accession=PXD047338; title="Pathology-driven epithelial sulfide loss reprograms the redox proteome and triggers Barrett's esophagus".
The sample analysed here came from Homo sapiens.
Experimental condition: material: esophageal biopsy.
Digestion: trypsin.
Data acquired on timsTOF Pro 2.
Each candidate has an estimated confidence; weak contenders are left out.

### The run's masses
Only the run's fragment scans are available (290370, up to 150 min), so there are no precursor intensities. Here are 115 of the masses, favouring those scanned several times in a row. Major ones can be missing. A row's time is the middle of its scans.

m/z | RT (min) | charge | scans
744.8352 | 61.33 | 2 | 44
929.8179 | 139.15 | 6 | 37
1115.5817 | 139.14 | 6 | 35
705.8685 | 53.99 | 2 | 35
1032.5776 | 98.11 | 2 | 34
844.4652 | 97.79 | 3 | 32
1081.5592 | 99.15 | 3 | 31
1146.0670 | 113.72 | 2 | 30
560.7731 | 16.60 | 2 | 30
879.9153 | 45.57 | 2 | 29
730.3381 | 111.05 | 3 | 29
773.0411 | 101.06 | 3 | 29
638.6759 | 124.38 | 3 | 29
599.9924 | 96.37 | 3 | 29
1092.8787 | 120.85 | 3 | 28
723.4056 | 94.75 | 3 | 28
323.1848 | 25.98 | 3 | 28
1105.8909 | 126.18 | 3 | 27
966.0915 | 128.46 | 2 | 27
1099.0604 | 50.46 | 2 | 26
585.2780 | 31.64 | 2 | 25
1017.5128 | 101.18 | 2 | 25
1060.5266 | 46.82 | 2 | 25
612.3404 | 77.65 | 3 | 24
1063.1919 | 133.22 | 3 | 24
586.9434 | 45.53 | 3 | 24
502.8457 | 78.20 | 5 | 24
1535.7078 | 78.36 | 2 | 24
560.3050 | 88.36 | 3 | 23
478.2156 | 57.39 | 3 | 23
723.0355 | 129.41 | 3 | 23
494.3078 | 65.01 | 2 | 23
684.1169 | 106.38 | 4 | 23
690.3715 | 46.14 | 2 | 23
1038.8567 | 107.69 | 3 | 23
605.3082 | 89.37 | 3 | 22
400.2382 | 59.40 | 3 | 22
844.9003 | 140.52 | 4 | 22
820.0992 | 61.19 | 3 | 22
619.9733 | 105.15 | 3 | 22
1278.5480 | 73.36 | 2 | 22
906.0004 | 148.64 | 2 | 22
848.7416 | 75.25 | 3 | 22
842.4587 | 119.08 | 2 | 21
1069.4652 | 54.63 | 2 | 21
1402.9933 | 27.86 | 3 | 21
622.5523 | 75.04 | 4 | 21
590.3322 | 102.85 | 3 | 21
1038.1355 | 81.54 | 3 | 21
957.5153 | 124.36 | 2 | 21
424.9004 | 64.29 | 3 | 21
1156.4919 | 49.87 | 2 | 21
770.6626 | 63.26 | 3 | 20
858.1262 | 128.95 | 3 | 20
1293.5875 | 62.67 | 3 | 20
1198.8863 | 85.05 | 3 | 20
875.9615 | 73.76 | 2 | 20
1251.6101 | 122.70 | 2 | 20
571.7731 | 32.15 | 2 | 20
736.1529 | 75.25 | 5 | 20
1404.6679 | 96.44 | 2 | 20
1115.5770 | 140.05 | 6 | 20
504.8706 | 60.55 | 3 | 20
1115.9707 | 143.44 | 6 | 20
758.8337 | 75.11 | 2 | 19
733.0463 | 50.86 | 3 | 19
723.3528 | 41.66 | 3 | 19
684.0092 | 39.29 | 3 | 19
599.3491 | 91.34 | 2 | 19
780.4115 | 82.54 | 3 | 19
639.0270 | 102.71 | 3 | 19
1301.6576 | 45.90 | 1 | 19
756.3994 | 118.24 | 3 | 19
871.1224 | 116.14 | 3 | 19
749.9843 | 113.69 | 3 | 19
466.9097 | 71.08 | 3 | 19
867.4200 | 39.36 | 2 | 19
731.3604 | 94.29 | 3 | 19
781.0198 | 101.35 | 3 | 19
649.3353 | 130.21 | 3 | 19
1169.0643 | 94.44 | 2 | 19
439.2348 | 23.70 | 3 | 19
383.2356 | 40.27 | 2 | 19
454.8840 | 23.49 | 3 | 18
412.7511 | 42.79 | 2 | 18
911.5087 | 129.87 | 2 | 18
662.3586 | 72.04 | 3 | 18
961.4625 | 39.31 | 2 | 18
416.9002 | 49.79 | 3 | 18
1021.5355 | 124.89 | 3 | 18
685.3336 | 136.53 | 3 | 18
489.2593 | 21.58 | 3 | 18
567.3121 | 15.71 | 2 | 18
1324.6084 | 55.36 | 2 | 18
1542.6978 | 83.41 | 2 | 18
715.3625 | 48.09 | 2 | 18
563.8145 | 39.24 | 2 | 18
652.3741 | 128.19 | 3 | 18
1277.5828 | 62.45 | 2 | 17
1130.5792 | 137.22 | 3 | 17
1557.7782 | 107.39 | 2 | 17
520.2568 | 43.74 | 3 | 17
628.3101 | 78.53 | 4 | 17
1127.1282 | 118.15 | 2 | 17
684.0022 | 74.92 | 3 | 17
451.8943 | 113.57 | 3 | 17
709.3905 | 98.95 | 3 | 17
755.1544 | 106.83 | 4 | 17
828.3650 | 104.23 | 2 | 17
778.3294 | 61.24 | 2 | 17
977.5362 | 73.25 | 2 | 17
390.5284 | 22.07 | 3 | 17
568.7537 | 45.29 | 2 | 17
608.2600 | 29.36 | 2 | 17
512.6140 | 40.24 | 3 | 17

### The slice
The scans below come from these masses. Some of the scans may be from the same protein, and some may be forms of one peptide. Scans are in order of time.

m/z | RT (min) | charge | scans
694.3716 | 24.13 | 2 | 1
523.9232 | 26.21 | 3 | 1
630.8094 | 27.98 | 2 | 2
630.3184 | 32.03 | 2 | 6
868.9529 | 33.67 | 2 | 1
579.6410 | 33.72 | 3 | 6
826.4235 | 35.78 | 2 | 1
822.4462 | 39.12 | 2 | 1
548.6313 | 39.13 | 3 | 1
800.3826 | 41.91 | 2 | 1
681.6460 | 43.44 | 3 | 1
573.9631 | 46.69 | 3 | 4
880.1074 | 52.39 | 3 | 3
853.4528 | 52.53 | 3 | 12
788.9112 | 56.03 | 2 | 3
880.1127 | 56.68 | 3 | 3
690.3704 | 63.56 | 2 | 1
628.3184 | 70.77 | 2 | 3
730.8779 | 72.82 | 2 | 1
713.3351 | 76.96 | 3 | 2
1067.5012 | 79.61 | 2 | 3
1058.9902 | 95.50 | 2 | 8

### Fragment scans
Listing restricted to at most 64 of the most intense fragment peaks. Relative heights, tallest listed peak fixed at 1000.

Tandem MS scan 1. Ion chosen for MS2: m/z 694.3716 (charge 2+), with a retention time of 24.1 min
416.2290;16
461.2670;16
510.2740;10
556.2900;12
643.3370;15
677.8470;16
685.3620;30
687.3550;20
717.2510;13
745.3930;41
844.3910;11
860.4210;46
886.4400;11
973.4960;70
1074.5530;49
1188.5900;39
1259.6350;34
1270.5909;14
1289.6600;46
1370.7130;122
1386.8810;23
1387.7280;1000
Annotated peaks:
745.3930	y6
860.4210	y7
973.4960	y8
1074.5530	y9
1188.5900	y10
1259.6350	y11
643.3370	b6
685.3620	p-H2O++
1387.7280	p
Plausible peptides:
  KANTLDNQLTNR 0.99

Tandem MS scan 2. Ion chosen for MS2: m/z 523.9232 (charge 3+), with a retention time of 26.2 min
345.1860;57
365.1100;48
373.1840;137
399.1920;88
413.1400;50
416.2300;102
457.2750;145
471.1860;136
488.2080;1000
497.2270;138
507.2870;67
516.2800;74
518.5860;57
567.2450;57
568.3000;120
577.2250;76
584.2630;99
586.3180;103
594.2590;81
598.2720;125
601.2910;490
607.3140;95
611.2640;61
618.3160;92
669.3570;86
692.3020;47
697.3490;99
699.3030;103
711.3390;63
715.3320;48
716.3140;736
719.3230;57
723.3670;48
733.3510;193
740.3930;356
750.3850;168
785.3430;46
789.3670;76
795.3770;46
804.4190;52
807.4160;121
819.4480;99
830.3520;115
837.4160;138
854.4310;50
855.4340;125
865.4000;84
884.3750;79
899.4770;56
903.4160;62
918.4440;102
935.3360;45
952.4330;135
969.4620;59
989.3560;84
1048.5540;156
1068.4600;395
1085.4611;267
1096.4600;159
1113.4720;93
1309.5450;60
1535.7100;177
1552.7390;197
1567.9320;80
Annotated peaks:
457.2750	y4
586.3180	y5
669.3570	y6
740.3930	y7
854.4310	y8
969.4620	y9
373.1840	b3
488.2080	b4
601.2910	b5
716.3140	b6
830.3520	b7
1113.4720	b10
568.3000	y5-H2O
723.3670	y7-NH3
837.4160	y8-NH3
952.4330	y9-NH3
471.1860	b4-NH3
584.2630	b5-NH3
699.3030	b6-NH3
884.3750	b8-NH3
1096.4600	b10-NH3
598.2720	b11-NH3++
1309.5450	b12-NH3
345.1860	a3
Plausible peptides:
  RSEDLDNAT(-18.01)EVNPK 0.85

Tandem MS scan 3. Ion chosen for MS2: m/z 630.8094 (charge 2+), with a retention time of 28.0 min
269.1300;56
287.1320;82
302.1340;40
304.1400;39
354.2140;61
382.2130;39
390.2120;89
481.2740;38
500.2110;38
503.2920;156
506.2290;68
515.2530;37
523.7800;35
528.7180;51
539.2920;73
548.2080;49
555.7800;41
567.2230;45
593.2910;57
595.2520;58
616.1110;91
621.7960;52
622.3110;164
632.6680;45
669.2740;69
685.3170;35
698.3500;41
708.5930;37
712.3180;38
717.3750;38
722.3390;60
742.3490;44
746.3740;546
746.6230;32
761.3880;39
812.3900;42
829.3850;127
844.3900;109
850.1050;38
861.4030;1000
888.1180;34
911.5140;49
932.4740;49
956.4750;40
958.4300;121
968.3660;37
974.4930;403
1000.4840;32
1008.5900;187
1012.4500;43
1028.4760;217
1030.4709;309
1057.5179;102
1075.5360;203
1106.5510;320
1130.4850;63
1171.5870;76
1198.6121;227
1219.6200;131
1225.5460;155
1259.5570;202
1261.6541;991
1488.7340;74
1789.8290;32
Annotated peaks:
390.2120	y3
503.2920	y4
746.3740	y6
861.4030	y7
974.4930	y8
1075.5360	y9
287.1320	b3
515.2530	b5
844.3900	y7-NH3
956.4750	y8-H2O
1057.5179	y9-H2O
1171.5870	y10-H2O
382.2130	b4-H2O
621.7960	p-H2O++
622.3110	p-NH3++
Plausible peptides:
  ANTLDNQ(+0.98)LTNR 0.50
  ANTLDN(+0.98)QLTNR 0.50
Too few site-determining ions to place the modification firmly.

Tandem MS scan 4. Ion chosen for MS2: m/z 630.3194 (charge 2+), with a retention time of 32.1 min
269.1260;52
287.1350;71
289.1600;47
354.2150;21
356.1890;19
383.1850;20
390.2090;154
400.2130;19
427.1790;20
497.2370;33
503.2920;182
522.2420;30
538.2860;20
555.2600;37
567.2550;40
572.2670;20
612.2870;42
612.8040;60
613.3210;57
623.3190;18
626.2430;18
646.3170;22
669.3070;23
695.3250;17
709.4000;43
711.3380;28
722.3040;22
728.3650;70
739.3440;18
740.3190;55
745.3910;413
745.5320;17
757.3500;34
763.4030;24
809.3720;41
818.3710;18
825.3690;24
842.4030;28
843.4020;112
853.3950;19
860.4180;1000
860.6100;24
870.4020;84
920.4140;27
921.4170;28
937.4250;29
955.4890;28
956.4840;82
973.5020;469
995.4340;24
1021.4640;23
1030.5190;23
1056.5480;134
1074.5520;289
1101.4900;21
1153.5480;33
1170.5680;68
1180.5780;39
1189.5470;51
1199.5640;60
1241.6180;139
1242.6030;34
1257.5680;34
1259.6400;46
Compared with scan 1, this peptide measures about 128.10 Da lighter. The peaks in common include scan 1's y6, y7, y8 and y9.
Annotated peaks:
289.1600	y2
390.2090	y3
503.2920	y4
745.3910	y6
860.4180	y7
973.5020	y8
1074.5520	y9
287.1350	b3
400.2130	b4
757.3500	b7
728.3650	y6-NH3
842.4030	y7-H2O
843.4020	y7-NH3
955.4890	y8-H2O
956.4840	y8-NH3
1056.5480	y9-H2O
1170.5680	y10-H2O
269.1260	b3-H2O
383.1850	b4-NH3
497.2370	b5-H2O
739.3440	b7-H2O
740.3190	b7-NH3
853.3950	b8-NH3
356.1890	int(NQL)
Plausible peptides:
  ANTLDNQLTNR 0.99

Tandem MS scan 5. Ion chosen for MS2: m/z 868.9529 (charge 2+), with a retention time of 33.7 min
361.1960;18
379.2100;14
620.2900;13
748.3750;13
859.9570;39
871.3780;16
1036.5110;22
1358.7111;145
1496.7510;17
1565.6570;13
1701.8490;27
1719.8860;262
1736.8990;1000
Annotated peaks:
1036.5110	y9
1358.7111	y12
379.2100	b3
361.1960	b3-H2O
859.9570	p-H2O++
Plausible peptides:
  QIHPPKPGVYTETNR 0.90

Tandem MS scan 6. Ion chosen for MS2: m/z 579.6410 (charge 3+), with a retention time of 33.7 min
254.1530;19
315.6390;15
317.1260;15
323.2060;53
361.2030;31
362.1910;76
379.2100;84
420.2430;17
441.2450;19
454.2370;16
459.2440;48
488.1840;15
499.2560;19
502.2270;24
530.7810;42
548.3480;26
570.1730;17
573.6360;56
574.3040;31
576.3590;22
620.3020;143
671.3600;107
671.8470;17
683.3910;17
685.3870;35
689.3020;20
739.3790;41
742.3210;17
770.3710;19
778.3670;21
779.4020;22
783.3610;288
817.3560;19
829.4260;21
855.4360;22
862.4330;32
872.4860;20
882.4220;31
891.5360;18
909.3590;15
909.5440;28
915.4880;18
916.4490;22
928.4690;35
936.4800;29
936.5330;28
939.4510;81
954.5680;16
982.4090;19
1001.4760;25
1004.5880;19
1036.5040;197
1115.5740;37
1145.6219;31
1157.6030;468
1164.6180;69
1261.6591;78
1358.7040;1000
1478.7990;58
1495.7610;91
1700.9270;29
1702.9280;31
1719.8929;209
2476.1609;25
Same neutral mass as scan 5, in a different charge state and at about the same time. The peaks in common include scan 5's b3, y9 and y12.
Annotated peaks:
620.3020	y5
783.3610	y6
882.4220	y7
939.4510	y8
1036.5040	y9
1164.6180	y10
1261.6591	y11
1358.7040	y12
1495.7610	y13
499.2560	y13+++
379.2100	b3
954.5680	b9
502.2270	y4-NH3
739.3790	y13-H2O++
361.2030	b3-H2O
459.2440	b4-NH3
683.3910	b6-H2O
936.5330	b9-H2O
573.6360	p-H2O+++
323.2060	int(PPK)
Plausible peptides:
  QIHPPKPGVYTETNR 0.99

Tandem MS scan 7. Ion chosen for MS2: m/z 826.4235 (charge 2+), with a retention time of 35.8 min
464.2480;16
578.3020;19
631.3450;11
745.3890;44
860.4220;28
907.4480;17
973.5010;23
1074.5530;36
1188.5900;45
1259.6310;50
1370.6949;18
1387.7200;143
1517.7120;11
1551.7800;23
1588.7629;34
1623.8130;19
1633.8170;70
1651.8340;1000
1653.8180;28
Compared with scan 1, the neutral mass is about 264.10 Da heavier. The peaks in common include that scan's y6, y7, y8, y9, y10 and y11. Moved by the same mass: scan 1's b6 to 907.4480 (b8 here).
Annotated peaks:
631.3450	y5
745.3890	y6
860.4220	y7
973.5010	y8
1074.5530	y9
1188.5900	y10
1259.6310	y11
1387.7200	y12
464.2480	b4
907.4480	b8
1370.6949	y12-NH3
1651.8340	p
Plausible peptides:
  TYKANTLDNQLTNR 0.99

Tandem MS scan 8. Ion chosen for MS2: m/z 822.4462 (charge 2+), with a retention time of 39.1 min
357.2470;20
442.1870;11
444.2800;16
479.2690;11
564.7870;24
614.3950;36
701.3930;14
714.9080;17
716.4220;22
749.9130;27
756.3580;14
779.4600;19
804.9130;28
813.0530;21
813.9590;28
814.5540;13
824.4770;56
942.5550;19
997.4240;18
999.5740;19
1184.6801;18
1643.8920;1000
Annotated peaks:
357.2470	y3
444.2800	y4
942.5550	y9
999.5740	y10
1184.6801	y12
442.1870	b4-H2O
1643.8920	p
Plausible peptides:
  TDKDGKGIQSLGSPIK 0.90

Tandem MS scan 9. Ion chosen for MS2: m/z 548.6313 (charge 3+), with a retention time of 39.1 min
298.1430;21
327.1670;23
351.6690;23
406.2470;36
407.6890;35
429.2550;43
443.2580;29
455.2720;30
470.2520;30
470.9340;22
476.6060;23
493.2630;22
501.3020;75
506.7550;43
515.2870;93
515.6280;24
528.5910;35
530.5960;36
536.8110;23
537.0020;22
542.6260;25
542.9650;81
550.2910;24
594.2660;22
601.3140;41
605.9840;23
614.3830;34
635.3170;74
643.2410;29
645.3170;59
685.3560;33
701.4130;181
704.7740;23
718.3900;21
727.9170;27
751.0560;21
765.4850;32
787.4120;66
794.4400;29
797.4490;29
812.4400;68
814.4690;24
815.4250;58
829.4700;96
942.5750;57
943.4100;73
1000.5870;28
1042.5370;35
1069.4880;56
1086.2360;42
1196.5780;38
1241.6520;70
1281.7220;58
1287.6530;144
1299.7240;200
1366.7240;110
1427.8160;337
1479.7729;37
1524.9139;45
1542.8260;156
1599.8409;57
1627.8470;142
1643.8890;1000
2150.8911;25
Annotated peaks:
501.3020	y5
614.3830	y6
701.4130	y7
829.4700	y8
942.5750	y9
1299.7240	y13
1427.8160	y14
1542.8260	y15
645.3170	b6
351.6690	b7++
815.4250	b8
1287.6530	b13
812.4400	y8-NH3
1281.7220	y13-H2O
327.1670	b3-H2O
506.7550	b10-H2O++
635.3170	b13-H2O++
1479.7729	b15-H2O
542.6260	p-H2O+++
542.9650	p-NH3+++
1643.8890	p
Plausible peptides:
  TDKDGKGIQSLGSPIK 0.99

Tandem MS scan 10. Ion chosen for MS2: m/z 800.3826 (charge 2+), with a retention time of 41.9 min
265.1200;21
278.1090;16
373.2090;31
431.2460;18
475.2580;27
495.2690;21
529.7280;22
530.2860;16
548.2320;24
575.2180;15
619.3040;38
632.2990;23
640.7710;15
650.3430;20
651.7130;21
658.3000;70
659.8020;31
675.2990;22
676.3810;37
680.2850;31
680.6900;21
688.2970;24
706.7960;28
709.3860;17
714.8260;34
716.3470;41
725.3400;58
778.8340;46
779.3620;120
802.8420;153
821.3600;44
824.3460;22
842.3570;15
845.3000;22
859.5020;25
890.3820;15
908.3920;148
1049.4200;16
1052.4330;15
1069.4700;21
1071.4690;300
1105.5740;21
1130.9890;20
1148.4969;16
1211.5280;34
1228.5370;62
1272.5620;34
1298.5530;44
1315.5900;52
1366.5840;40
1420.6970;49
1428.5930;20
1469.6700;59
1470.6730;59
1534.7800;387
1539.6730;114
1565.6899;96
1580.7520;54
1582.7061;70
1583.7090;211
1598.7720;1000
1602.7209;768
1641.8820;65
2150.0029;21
Annotated peaks:
619.3040	y5
821.3600	y7
908.3920	y8
1071.4690	y9
373.2090	b4
890.3820	y8-H2O
Plausible peptides:
  ATISRYSSDDTLDR 0.90

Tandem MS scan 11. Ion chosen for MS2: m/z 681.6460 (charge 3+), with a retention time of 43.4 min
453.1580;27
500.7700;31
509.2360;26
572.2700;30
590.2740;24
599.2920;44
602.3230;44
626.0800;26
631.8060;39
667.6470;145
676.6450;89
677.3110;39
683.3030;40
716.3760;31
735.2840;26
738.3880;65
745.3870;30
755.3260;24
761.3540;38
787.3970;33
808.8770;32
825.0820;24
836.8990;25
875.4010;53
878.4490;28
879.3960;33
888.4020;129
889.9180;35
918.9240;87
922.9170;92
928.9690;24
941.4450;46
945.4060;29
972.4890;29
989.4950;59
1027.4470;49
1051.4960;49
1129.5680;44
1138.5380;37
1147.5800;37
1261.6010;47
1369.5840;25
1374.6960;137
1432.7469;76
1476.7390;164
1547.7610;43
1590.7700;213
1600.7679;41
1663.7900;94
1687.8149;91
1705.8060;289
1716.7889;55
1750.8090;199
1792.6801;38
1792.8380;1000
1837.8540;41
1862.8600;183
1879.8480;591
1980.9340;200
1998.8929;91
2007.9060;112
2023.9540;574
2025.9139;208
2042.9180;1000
Annotated peaks:
989.4950	y9
1261.6010	y11
1374.6960	y12
738.3880	y13++
1590.7700	y14
1705.8060	y15
1792.8380	y16
1879.8480	y17
453.1580	b4
1369.5840	b12
972.4890	y9-NH3
1129.5680	y10-NH3
1687.8149	y15-H2O
888.4020	y16-NH3++
1862.8600	y17-NH3
2042.9180	p
Plausible peptides:
  YSSDDTLDR(+0.98)ISDRNDAAK 0.80
  YSSDDTLDRISDRN(+0.98)DAAK 0.05
Too few site-determining ions to place the modification firmly.

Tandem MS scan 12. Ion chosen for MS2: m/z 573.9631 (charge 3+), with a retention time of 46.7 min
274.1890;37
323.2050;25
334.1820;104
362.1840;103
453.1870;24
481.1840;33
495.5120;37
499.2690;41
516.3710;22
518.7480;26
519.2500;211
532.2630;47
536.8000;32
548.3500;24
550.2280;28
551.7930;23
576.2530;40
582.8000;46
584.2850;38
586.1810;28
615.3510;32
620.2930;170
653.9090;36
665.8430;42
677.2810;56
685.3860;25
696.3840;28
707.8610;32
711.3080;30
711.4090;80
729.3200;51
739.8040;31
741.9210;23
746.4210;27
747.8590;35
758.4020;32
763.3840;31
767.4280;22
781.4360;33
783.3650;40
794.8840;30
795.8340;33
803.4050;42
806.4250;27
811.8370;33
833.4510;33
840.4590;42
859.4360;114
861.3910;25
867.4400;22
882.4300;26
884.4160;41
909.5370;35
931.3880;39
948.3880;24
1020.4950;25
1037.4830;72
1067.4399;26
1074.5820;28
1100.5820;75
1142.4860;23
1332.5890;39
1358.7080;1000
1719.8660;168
Compared with scan 6, this peptide measures about 17.03 Da lighter. Recurring here: that scan's y5, y6, y7 and y12. Shifted by that mass: that scan's b3 to 362.1840.
Annotated peaks:
519.2500	y4
620.2930	y5
783.3650	y6
882.4300	y7
518.7480	y9++
582.8000	y10++
1358.7080	y12
362.1840	b3
781.4360	b7
1100.5820	b10
665.8430	b12++
707.8610	b13-NH3++
334.1820	a3
323.2050	int(PPK)
Plausible peptides:
  (-17.03)-QIHPPKPGVYTETNR 0.99

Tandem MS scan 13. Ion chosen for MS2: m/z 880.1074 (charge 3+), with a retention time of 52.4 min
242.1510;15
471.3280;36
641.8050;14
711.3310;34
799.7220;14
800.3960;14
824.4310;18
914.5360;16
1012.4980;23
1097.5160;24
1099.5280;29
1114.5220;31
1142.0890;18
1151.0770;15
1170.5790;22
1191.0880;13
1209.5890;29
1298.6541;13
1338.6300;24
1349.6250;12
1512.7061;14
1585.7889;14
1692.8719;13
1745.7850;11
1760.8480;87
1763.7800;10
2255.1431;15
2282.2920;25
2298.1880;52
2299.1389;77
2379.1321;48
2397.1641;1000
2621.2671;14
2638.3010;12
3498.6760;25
Annotated peaks:
471.3280	y4
824.4310	y7
1012.4980	y9
1099.5280	y10
1170.5790	y11
1585.7889	y15
2397.1641	y24
799.7220	y24+++
242.1510	b2
914.5360	y9-H3PO4
2379.1321	y24-H2O
1338.6300	b14-NH3
2638.3010	p
Plausible peptides:
  LQPGGSLNANTSNTIASTSATT(+79.97)PVKK 0.70
  LQPGGSLNANTSNTIASTSAT(+79.97)TPVKK 0.15
Too few site-determining ions to place the modification firmly.

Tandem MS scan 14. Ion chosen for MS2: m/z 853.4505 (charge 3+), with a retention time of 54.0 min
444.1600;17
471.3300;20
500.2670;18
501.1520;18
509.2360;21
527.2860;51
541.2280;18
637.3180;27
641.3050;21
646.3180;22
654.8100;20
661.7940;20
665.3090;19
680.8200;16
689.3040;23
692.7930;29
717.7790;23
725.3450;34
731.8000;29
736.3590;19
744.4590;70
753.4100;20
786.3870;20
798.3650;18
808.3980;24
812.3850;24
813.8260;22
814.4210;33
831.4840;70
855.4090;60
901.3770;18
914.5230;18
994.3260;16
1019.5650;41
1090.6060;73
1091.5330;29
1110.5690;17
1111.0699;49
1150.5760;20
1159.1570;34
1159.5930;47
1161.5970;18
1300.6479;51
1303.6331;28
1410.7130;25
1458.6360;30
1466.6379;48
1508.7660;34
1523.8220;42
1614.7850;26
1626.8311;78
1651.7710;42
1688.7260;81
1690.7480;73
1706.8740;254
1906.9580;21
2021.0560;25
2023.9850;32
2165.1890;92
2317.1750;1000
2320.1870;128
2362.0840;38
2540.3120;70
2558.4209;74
Annotated peaks:
471.3300	y4
744.4590	y7
831.4840	y8
1019.5650	y10
1090.6060	y11
753.4100	y15++
1110.5690	y23++
2317.1750	y24
1626.8311	b17
914.5230	y9-H2O
1150.5760	y24-NH3++
Plausible peptides:
  LQPGGSLNANTSNTIASTSATTPVKK 0.90

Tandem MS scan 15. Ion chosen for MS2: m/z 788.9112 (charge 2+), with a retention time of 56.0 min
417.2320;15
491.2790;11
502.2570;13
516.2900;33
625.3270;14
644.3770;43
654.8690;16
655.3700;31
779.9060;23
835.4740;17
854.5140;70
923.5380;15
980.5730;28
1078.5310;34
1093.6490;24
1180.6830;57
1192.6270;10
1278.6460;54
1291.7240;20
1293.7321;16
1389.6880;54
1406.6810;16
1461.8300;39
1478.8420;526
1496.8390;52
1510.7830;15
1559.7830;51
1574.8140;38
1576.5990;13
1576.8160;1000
Annotated peaks:
516.2900	y4
644.3770	y5
854.5140	y7
1078.5310	y9
1278.6460	y11
923.5380	y8-H3PO4
502.2570	y8-H2O++
1389.6880	y12-NH3
654.8690	y12-H3PO4++
625.3270	b7-H3PO4
779.9060	p-H2O++
1576.8160	p
Plausible peptides:
  GIQSLGS(+79.97)PIKVNQR 0.95

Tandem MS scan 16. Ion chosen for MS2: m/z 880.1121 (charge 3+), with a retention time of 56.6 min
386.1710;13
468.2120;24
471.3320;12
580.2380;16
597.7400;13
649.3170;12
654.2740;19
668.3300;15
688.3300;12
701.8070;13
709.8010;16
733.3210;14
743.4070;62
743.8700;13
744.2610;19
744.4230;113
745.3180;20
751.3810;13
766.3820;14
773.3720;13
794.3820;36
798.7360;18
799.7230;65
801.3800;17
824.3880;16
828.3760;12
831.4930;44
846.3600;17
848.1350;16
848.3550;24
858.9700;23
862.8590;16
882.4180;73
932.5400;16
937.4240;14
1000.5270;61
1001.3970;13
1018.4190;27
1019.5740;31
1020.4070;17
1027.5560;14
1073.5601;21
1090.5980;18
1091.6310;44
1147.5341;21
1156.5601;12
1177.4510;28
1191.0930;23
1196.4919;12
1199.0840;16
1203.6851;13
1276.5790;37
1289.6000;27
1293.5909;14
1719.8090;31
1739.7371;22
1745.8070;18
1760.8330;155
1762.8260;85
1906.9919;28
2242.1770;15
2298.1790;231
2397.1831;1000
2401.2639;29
Annotated peaks:
471.3320	y4
831.4930	y8
932.5400	y9
1019.5740	y10
1090.5980	y11
1203.6851	y12
2397.1831	y24
1199.0840	y24++
799.7230	y24+++
733.3210	b7
Plausible peptides:
  LQPGGS(+79.97)LNANTSNTIASTSATTPVKK 0.40
  LQPGGSLNANTS(+79.97)NTIASTSATTPVKK 0.25
  LQPGGSLNANTSNT(+79.97)IASTSATTPVKK 0.10
  LQPGGSLNANT(+79.97)SNTIASTSATTPVKK 0.10
Too few site-determining ions to place the modification firmly.

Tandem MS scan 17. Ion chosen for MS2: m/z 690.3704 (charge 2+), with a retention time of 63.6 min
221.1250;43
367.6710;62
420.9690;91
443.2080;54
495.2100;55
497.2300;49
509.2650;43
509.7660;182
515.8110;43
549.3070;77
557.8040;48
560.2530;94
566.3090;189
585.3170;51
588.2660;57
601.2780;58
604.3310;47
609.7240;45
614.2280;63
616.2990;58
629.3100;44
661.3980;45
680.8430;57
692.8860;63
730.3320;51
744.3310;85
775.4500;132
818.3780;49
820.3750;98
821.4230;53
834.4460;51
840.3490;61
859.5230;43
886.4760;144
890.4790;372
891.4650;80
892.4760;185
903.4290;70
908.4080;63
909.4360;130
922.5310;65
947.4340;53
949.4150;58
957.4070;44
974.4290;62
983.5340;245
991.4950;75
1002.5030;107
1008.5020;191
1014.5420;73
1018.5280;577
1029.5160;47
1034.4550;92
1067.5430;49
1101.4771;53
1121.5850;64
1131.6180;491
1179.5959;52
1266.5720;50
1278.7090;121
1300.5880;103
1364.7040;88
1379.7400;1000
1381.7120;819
Annotated peaks:
661.3980	y5
775.4500	y6
890.4790	y7
1018.5280	y8
509.7660	y8++
1131.6180	y9
566.3090	y9++
1278.7090	y10
557.8040	y9-NH3++
588.2660	b5-NH3
974.4290	b8-H2O
221.1250	a2
1379.7400	p
Plausible peptides:
  TFLQDNSWIKK 0.99

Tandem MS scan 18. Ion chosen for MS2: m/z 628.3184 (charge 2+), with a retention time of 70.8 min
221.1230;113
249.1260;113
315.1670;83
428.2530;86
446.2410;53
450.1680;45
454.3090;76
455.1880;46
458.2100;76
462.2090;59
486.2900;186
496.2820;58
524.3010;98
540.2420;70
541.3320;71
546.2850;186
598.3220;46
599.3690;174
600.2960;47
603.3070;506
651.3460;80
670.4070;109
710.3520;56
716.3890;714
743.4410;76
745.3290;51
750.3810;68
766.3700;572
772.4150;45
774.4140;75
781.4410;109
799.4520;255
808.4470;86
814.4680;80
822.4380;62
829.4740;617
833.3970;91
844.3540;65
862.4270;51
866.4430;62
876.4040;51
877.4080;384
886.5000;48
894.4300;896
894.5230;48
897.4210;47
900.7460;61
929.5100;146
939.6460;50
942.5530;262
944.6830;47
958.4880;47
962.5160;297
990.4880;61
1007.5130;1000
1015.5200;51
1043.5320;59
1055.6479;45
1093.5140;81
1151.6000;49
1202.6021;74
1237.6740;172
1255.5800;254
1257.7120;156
Annotated peaks:
651.3460	y5
766.3700	y6
894.4300	y7
1007.5130	y8
249.1260	b2
877.4080	y7-NH3
990.4880	y8-NH3
Plausible peptides:
  TFLQDNSW(+3.99)IK 0.35

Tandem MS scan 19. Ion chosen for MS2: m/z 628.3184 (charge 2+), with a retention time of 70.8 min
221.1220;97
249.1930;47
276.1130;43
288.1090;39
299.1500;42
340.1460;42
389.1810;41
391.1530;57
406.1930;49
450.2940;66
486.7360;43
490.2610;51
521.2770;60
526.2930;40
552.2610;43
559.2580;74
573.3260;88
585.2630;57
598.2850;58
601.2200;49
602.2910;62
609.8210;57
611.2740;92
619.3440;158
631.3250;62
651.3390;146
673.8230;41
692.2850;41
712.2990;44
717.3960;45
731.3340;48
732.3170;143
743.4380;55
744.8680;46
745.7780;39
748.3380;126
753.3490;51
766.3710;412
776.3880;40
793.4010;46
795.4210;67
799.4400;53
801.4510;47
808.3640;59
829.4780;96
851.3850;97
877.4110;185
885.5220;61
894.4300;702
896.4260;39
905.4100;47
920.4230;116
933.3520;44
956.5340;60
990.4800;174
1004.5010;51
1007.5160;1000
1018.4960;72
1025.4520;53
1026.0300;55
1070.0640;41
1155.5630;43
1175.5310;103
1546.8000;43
Annotated peaks:
651.3390	y5
766.3710	y6
894.4300	y7
1007.5160	y8
490.2610	b4
877.4110	y7-NH3
990.4800	y8-NH3
Plausible peptides:
  TFLQDNSW(+3.99)IK 0.35

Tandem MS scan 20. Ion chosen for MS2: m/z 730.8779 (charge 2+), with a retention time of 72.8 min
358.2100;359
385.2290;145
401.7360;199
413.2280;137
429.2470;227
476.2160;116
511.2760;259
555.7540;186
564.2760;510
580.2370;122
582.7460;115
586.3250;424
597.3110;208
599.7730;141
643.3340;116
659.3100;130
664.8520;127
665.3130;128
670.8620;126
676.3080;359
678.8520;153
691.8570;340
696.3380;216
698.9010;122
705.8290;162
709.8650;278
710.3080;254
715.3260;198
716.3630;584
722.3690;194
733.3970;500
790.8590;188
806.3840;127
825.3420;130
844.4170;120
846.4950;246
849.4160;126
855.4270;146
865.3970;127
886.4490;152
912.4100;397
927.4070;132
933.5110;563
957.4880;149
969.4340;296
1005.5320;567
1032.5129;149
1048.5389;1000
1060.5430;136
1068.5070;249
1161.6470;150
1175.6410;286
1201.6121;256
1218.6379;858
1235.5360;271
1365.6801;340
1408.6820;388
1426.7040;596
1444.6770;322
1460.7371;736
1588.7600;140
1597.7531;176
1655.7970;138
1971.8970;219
Annotated peaks:
358.2100	y3
429.2470	y4
586.3250	y5
733.3970	y6
846.4950	y7
933.5110	y8
1048.5389	y9
1161.6470	y10
1218.6379	y11
1032.5129	b9
716.3630	y6-NH3
1201.6121	y11-NH3
664.8520	y12-H2O++
722.3690	p-NH3++
Plausible peptides:
  NQGLDSLFR(+0.98)ANPK 0.90

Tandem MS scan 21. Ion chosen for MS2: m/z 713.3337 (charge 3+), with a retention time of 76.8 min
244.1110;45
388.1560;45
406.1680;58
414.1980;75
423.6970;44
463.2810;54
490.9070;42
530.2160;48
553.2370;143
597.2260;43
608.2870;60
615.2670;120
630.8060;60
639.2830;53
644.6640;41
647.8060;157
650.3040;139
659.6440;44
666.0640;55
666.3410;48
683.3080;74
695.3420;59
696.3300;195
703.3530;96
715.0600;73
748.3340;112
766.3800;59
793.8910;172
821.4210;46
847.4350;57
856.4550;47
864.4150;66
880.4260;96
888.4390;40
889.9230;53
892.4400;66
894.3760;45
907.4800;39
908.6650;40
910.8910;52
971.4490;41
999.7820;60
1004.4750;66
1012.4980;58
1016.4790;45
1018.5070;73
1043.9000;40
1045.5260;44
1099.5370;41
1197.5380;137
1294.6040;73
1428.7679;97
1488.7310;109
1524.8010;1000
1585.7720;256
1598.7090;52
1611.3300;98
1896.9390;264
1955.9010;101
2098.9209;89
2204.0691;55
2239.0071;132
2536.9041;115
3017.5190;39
Annotated peaks:
695.3420	y7
766.3800	y8
880.4260	y9
1197.5380	y12
1294.6040	y13
647.8060	y13++
696.3300	y14++
1488.7310	y15
1585.7720	y16
406.1680	b3
553.2370	b4
650.3040	b5
639.2830	y13-NH3++
388.1560	b3-H2O
Plausible peptides:
  QSW(+3.99)FPPPPPGYNASSSTGTR 0.40

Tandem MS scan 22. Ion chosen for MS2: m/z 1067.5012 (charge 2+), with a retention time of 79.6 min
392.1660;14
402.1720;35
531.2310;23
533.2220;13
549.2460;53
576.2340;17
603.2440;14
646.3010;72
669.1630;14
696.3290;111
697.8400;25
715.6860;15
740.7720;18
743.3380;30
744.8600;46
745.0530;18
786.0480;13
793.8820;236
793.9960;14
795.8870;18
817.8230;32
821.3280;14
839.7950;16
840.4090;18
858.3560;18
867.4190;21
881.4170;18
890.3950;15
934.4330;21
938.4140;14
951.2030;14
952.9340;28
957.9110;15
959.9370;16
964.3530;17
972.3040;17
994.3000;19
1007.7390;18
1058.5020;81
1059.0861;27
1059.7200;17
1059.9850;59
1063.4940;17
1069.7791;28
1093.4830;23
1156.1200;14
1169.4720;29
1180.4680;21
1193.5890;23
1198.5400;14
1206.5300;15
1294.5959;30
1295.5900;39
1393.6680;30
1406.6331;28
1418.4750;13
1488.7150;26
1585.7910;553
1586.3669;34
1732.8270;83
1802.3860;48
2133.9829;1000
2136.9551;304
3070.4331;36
Annotated peaks:
1294.5959	y13
696.3290	y14++
1488.7150	y15
744.8600	y15++
1585.7910	y16
1732.8270	y17
402.1720	b3
549.2460	b4
646.3010	b5
743.3380	b6
840.4090	b7
531.2310	b4-H2O
1058.5020	p-H2O++
1295.5900	y13 iso1
Plausible peptides:
  QSWFPPPPPGYNASSSTGTR 0.90

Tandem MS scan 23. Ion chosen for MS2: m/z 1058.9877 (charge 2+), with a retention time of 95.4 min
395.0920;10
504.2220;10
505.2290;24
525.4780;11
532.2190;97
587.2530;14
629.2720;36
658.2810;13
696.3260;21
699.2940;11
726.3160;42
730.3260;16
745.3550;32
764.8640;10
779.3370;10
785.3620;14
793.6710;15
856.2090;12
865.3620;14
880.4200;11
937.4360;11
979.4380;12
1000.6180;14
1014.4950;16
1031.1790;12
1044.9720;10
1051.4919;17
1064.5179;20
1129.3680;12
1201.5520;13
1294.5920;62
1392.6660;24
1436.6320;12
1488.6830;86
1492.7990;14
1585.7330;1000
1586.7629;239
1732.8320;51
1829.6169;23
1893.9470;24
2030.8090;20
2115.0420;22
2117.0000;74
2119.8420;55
Against scan 22, this peptide measures about 17.03 Da lighter. Shared peaks include scan 22's y13, y14++, y15 and y17. Moved by the same mass: that scan's b4 to 532.2190, b5 to 629.2720, b6 to 726.3160.
Annotated peaks:
880.4200	y9
1294.5920	y13
696.3260	y14++
1488.6830	y15
1585.7330	y16
1732.8320	y17
532.2190	b4
629.2720	b5
726.3160	b6
504.2220	a4
Plausible peptides:
  (-17.03)-QSWFPPPPPGYNASSSTGTR 0.90

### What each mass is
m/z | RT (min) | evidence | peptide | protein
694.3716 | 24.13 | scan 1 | KANTLDNQLTNR | SCEL
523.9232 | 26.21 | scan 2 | RSEDLDNAT(-18.01)EVNPK | SCEL
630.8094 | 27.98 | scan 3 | ANTLDNQ(+0.98)LTNR (site uncertain) | SCEL
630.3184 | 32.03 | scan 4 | ANTLDNQLTNR | SCEL
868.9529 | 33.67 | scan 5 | QIHPPKPGVYTETNR | SCEL
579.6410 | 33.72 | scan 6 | QIHPPKPGVYTETNR | SCEL
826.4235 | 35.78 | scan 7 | TYKANTLDNQLTNR | SCEL
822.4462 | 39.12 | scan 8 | TDKDGKGIQSLGSPIK | SCEL
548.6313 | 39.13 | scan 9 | TDKDGKGIQSLGSPIK | SCEL
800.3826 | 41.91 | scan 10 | ATISRYSSDDTLDR | SCEL
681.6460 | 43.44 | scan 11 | YSSDDTLDR(+0.98)ISDRNDAAK (site uncertain) | SCEL
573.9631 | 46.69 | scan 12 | (-17.03)-QIHPPKPGVYTETNR | SCEL
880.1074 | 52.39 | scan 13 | LQPGGSLNANTSNTIASTSATT(+79.97)PVKK (site uncertain) | SCEL
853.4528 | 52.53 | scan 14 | LQPGGSLNANTSNTIASTSATTPVKK | SCEL
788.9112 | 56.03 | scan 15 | GIQSLGS(+79.97)PIKVNQR | SCEL
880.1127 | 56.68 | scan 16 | LQPGGS(+79.97)LNANTSNTIASTSATTPVKK (site uncertain) | SCEL
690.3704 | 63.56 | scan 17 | TFLQDNSWIKK | SCEL
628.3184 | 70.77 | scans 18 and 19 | TFLQDNSW(+3.99)IK (only a guess) | SCEL, if the peptide is right
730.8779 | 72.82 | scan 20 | NQGLDSLFR(+0.98)ANPK | SCEL
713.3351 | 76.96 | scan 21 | QSW(+3.99)FPPPPPGYNASSSTGTR (only a guess) | SCEL, if the peptide is right
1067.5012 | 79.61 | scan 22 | QSWFPPPPPGYNASSSTGTR | SCEL
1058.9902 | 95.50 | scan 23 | (-17.03)-QSWFPPPPPGYNASSSTGTR | SCEL

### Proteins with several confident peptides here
- Scans 1, 2, 3, 4, 5, 6, 7, 8, 9, 10, 11, 12, 13, 14, 15, 16, 17, 20, 22 and 23: 13 peptides of Sciellin (SCEL, O95171). These scans cover residues 38-48, 84-120, 133-158, 161-180, 210-224, 267-279, 300-319 and 346-359 of its 688 residues. Scans 18, 19 and 21 may belong here too.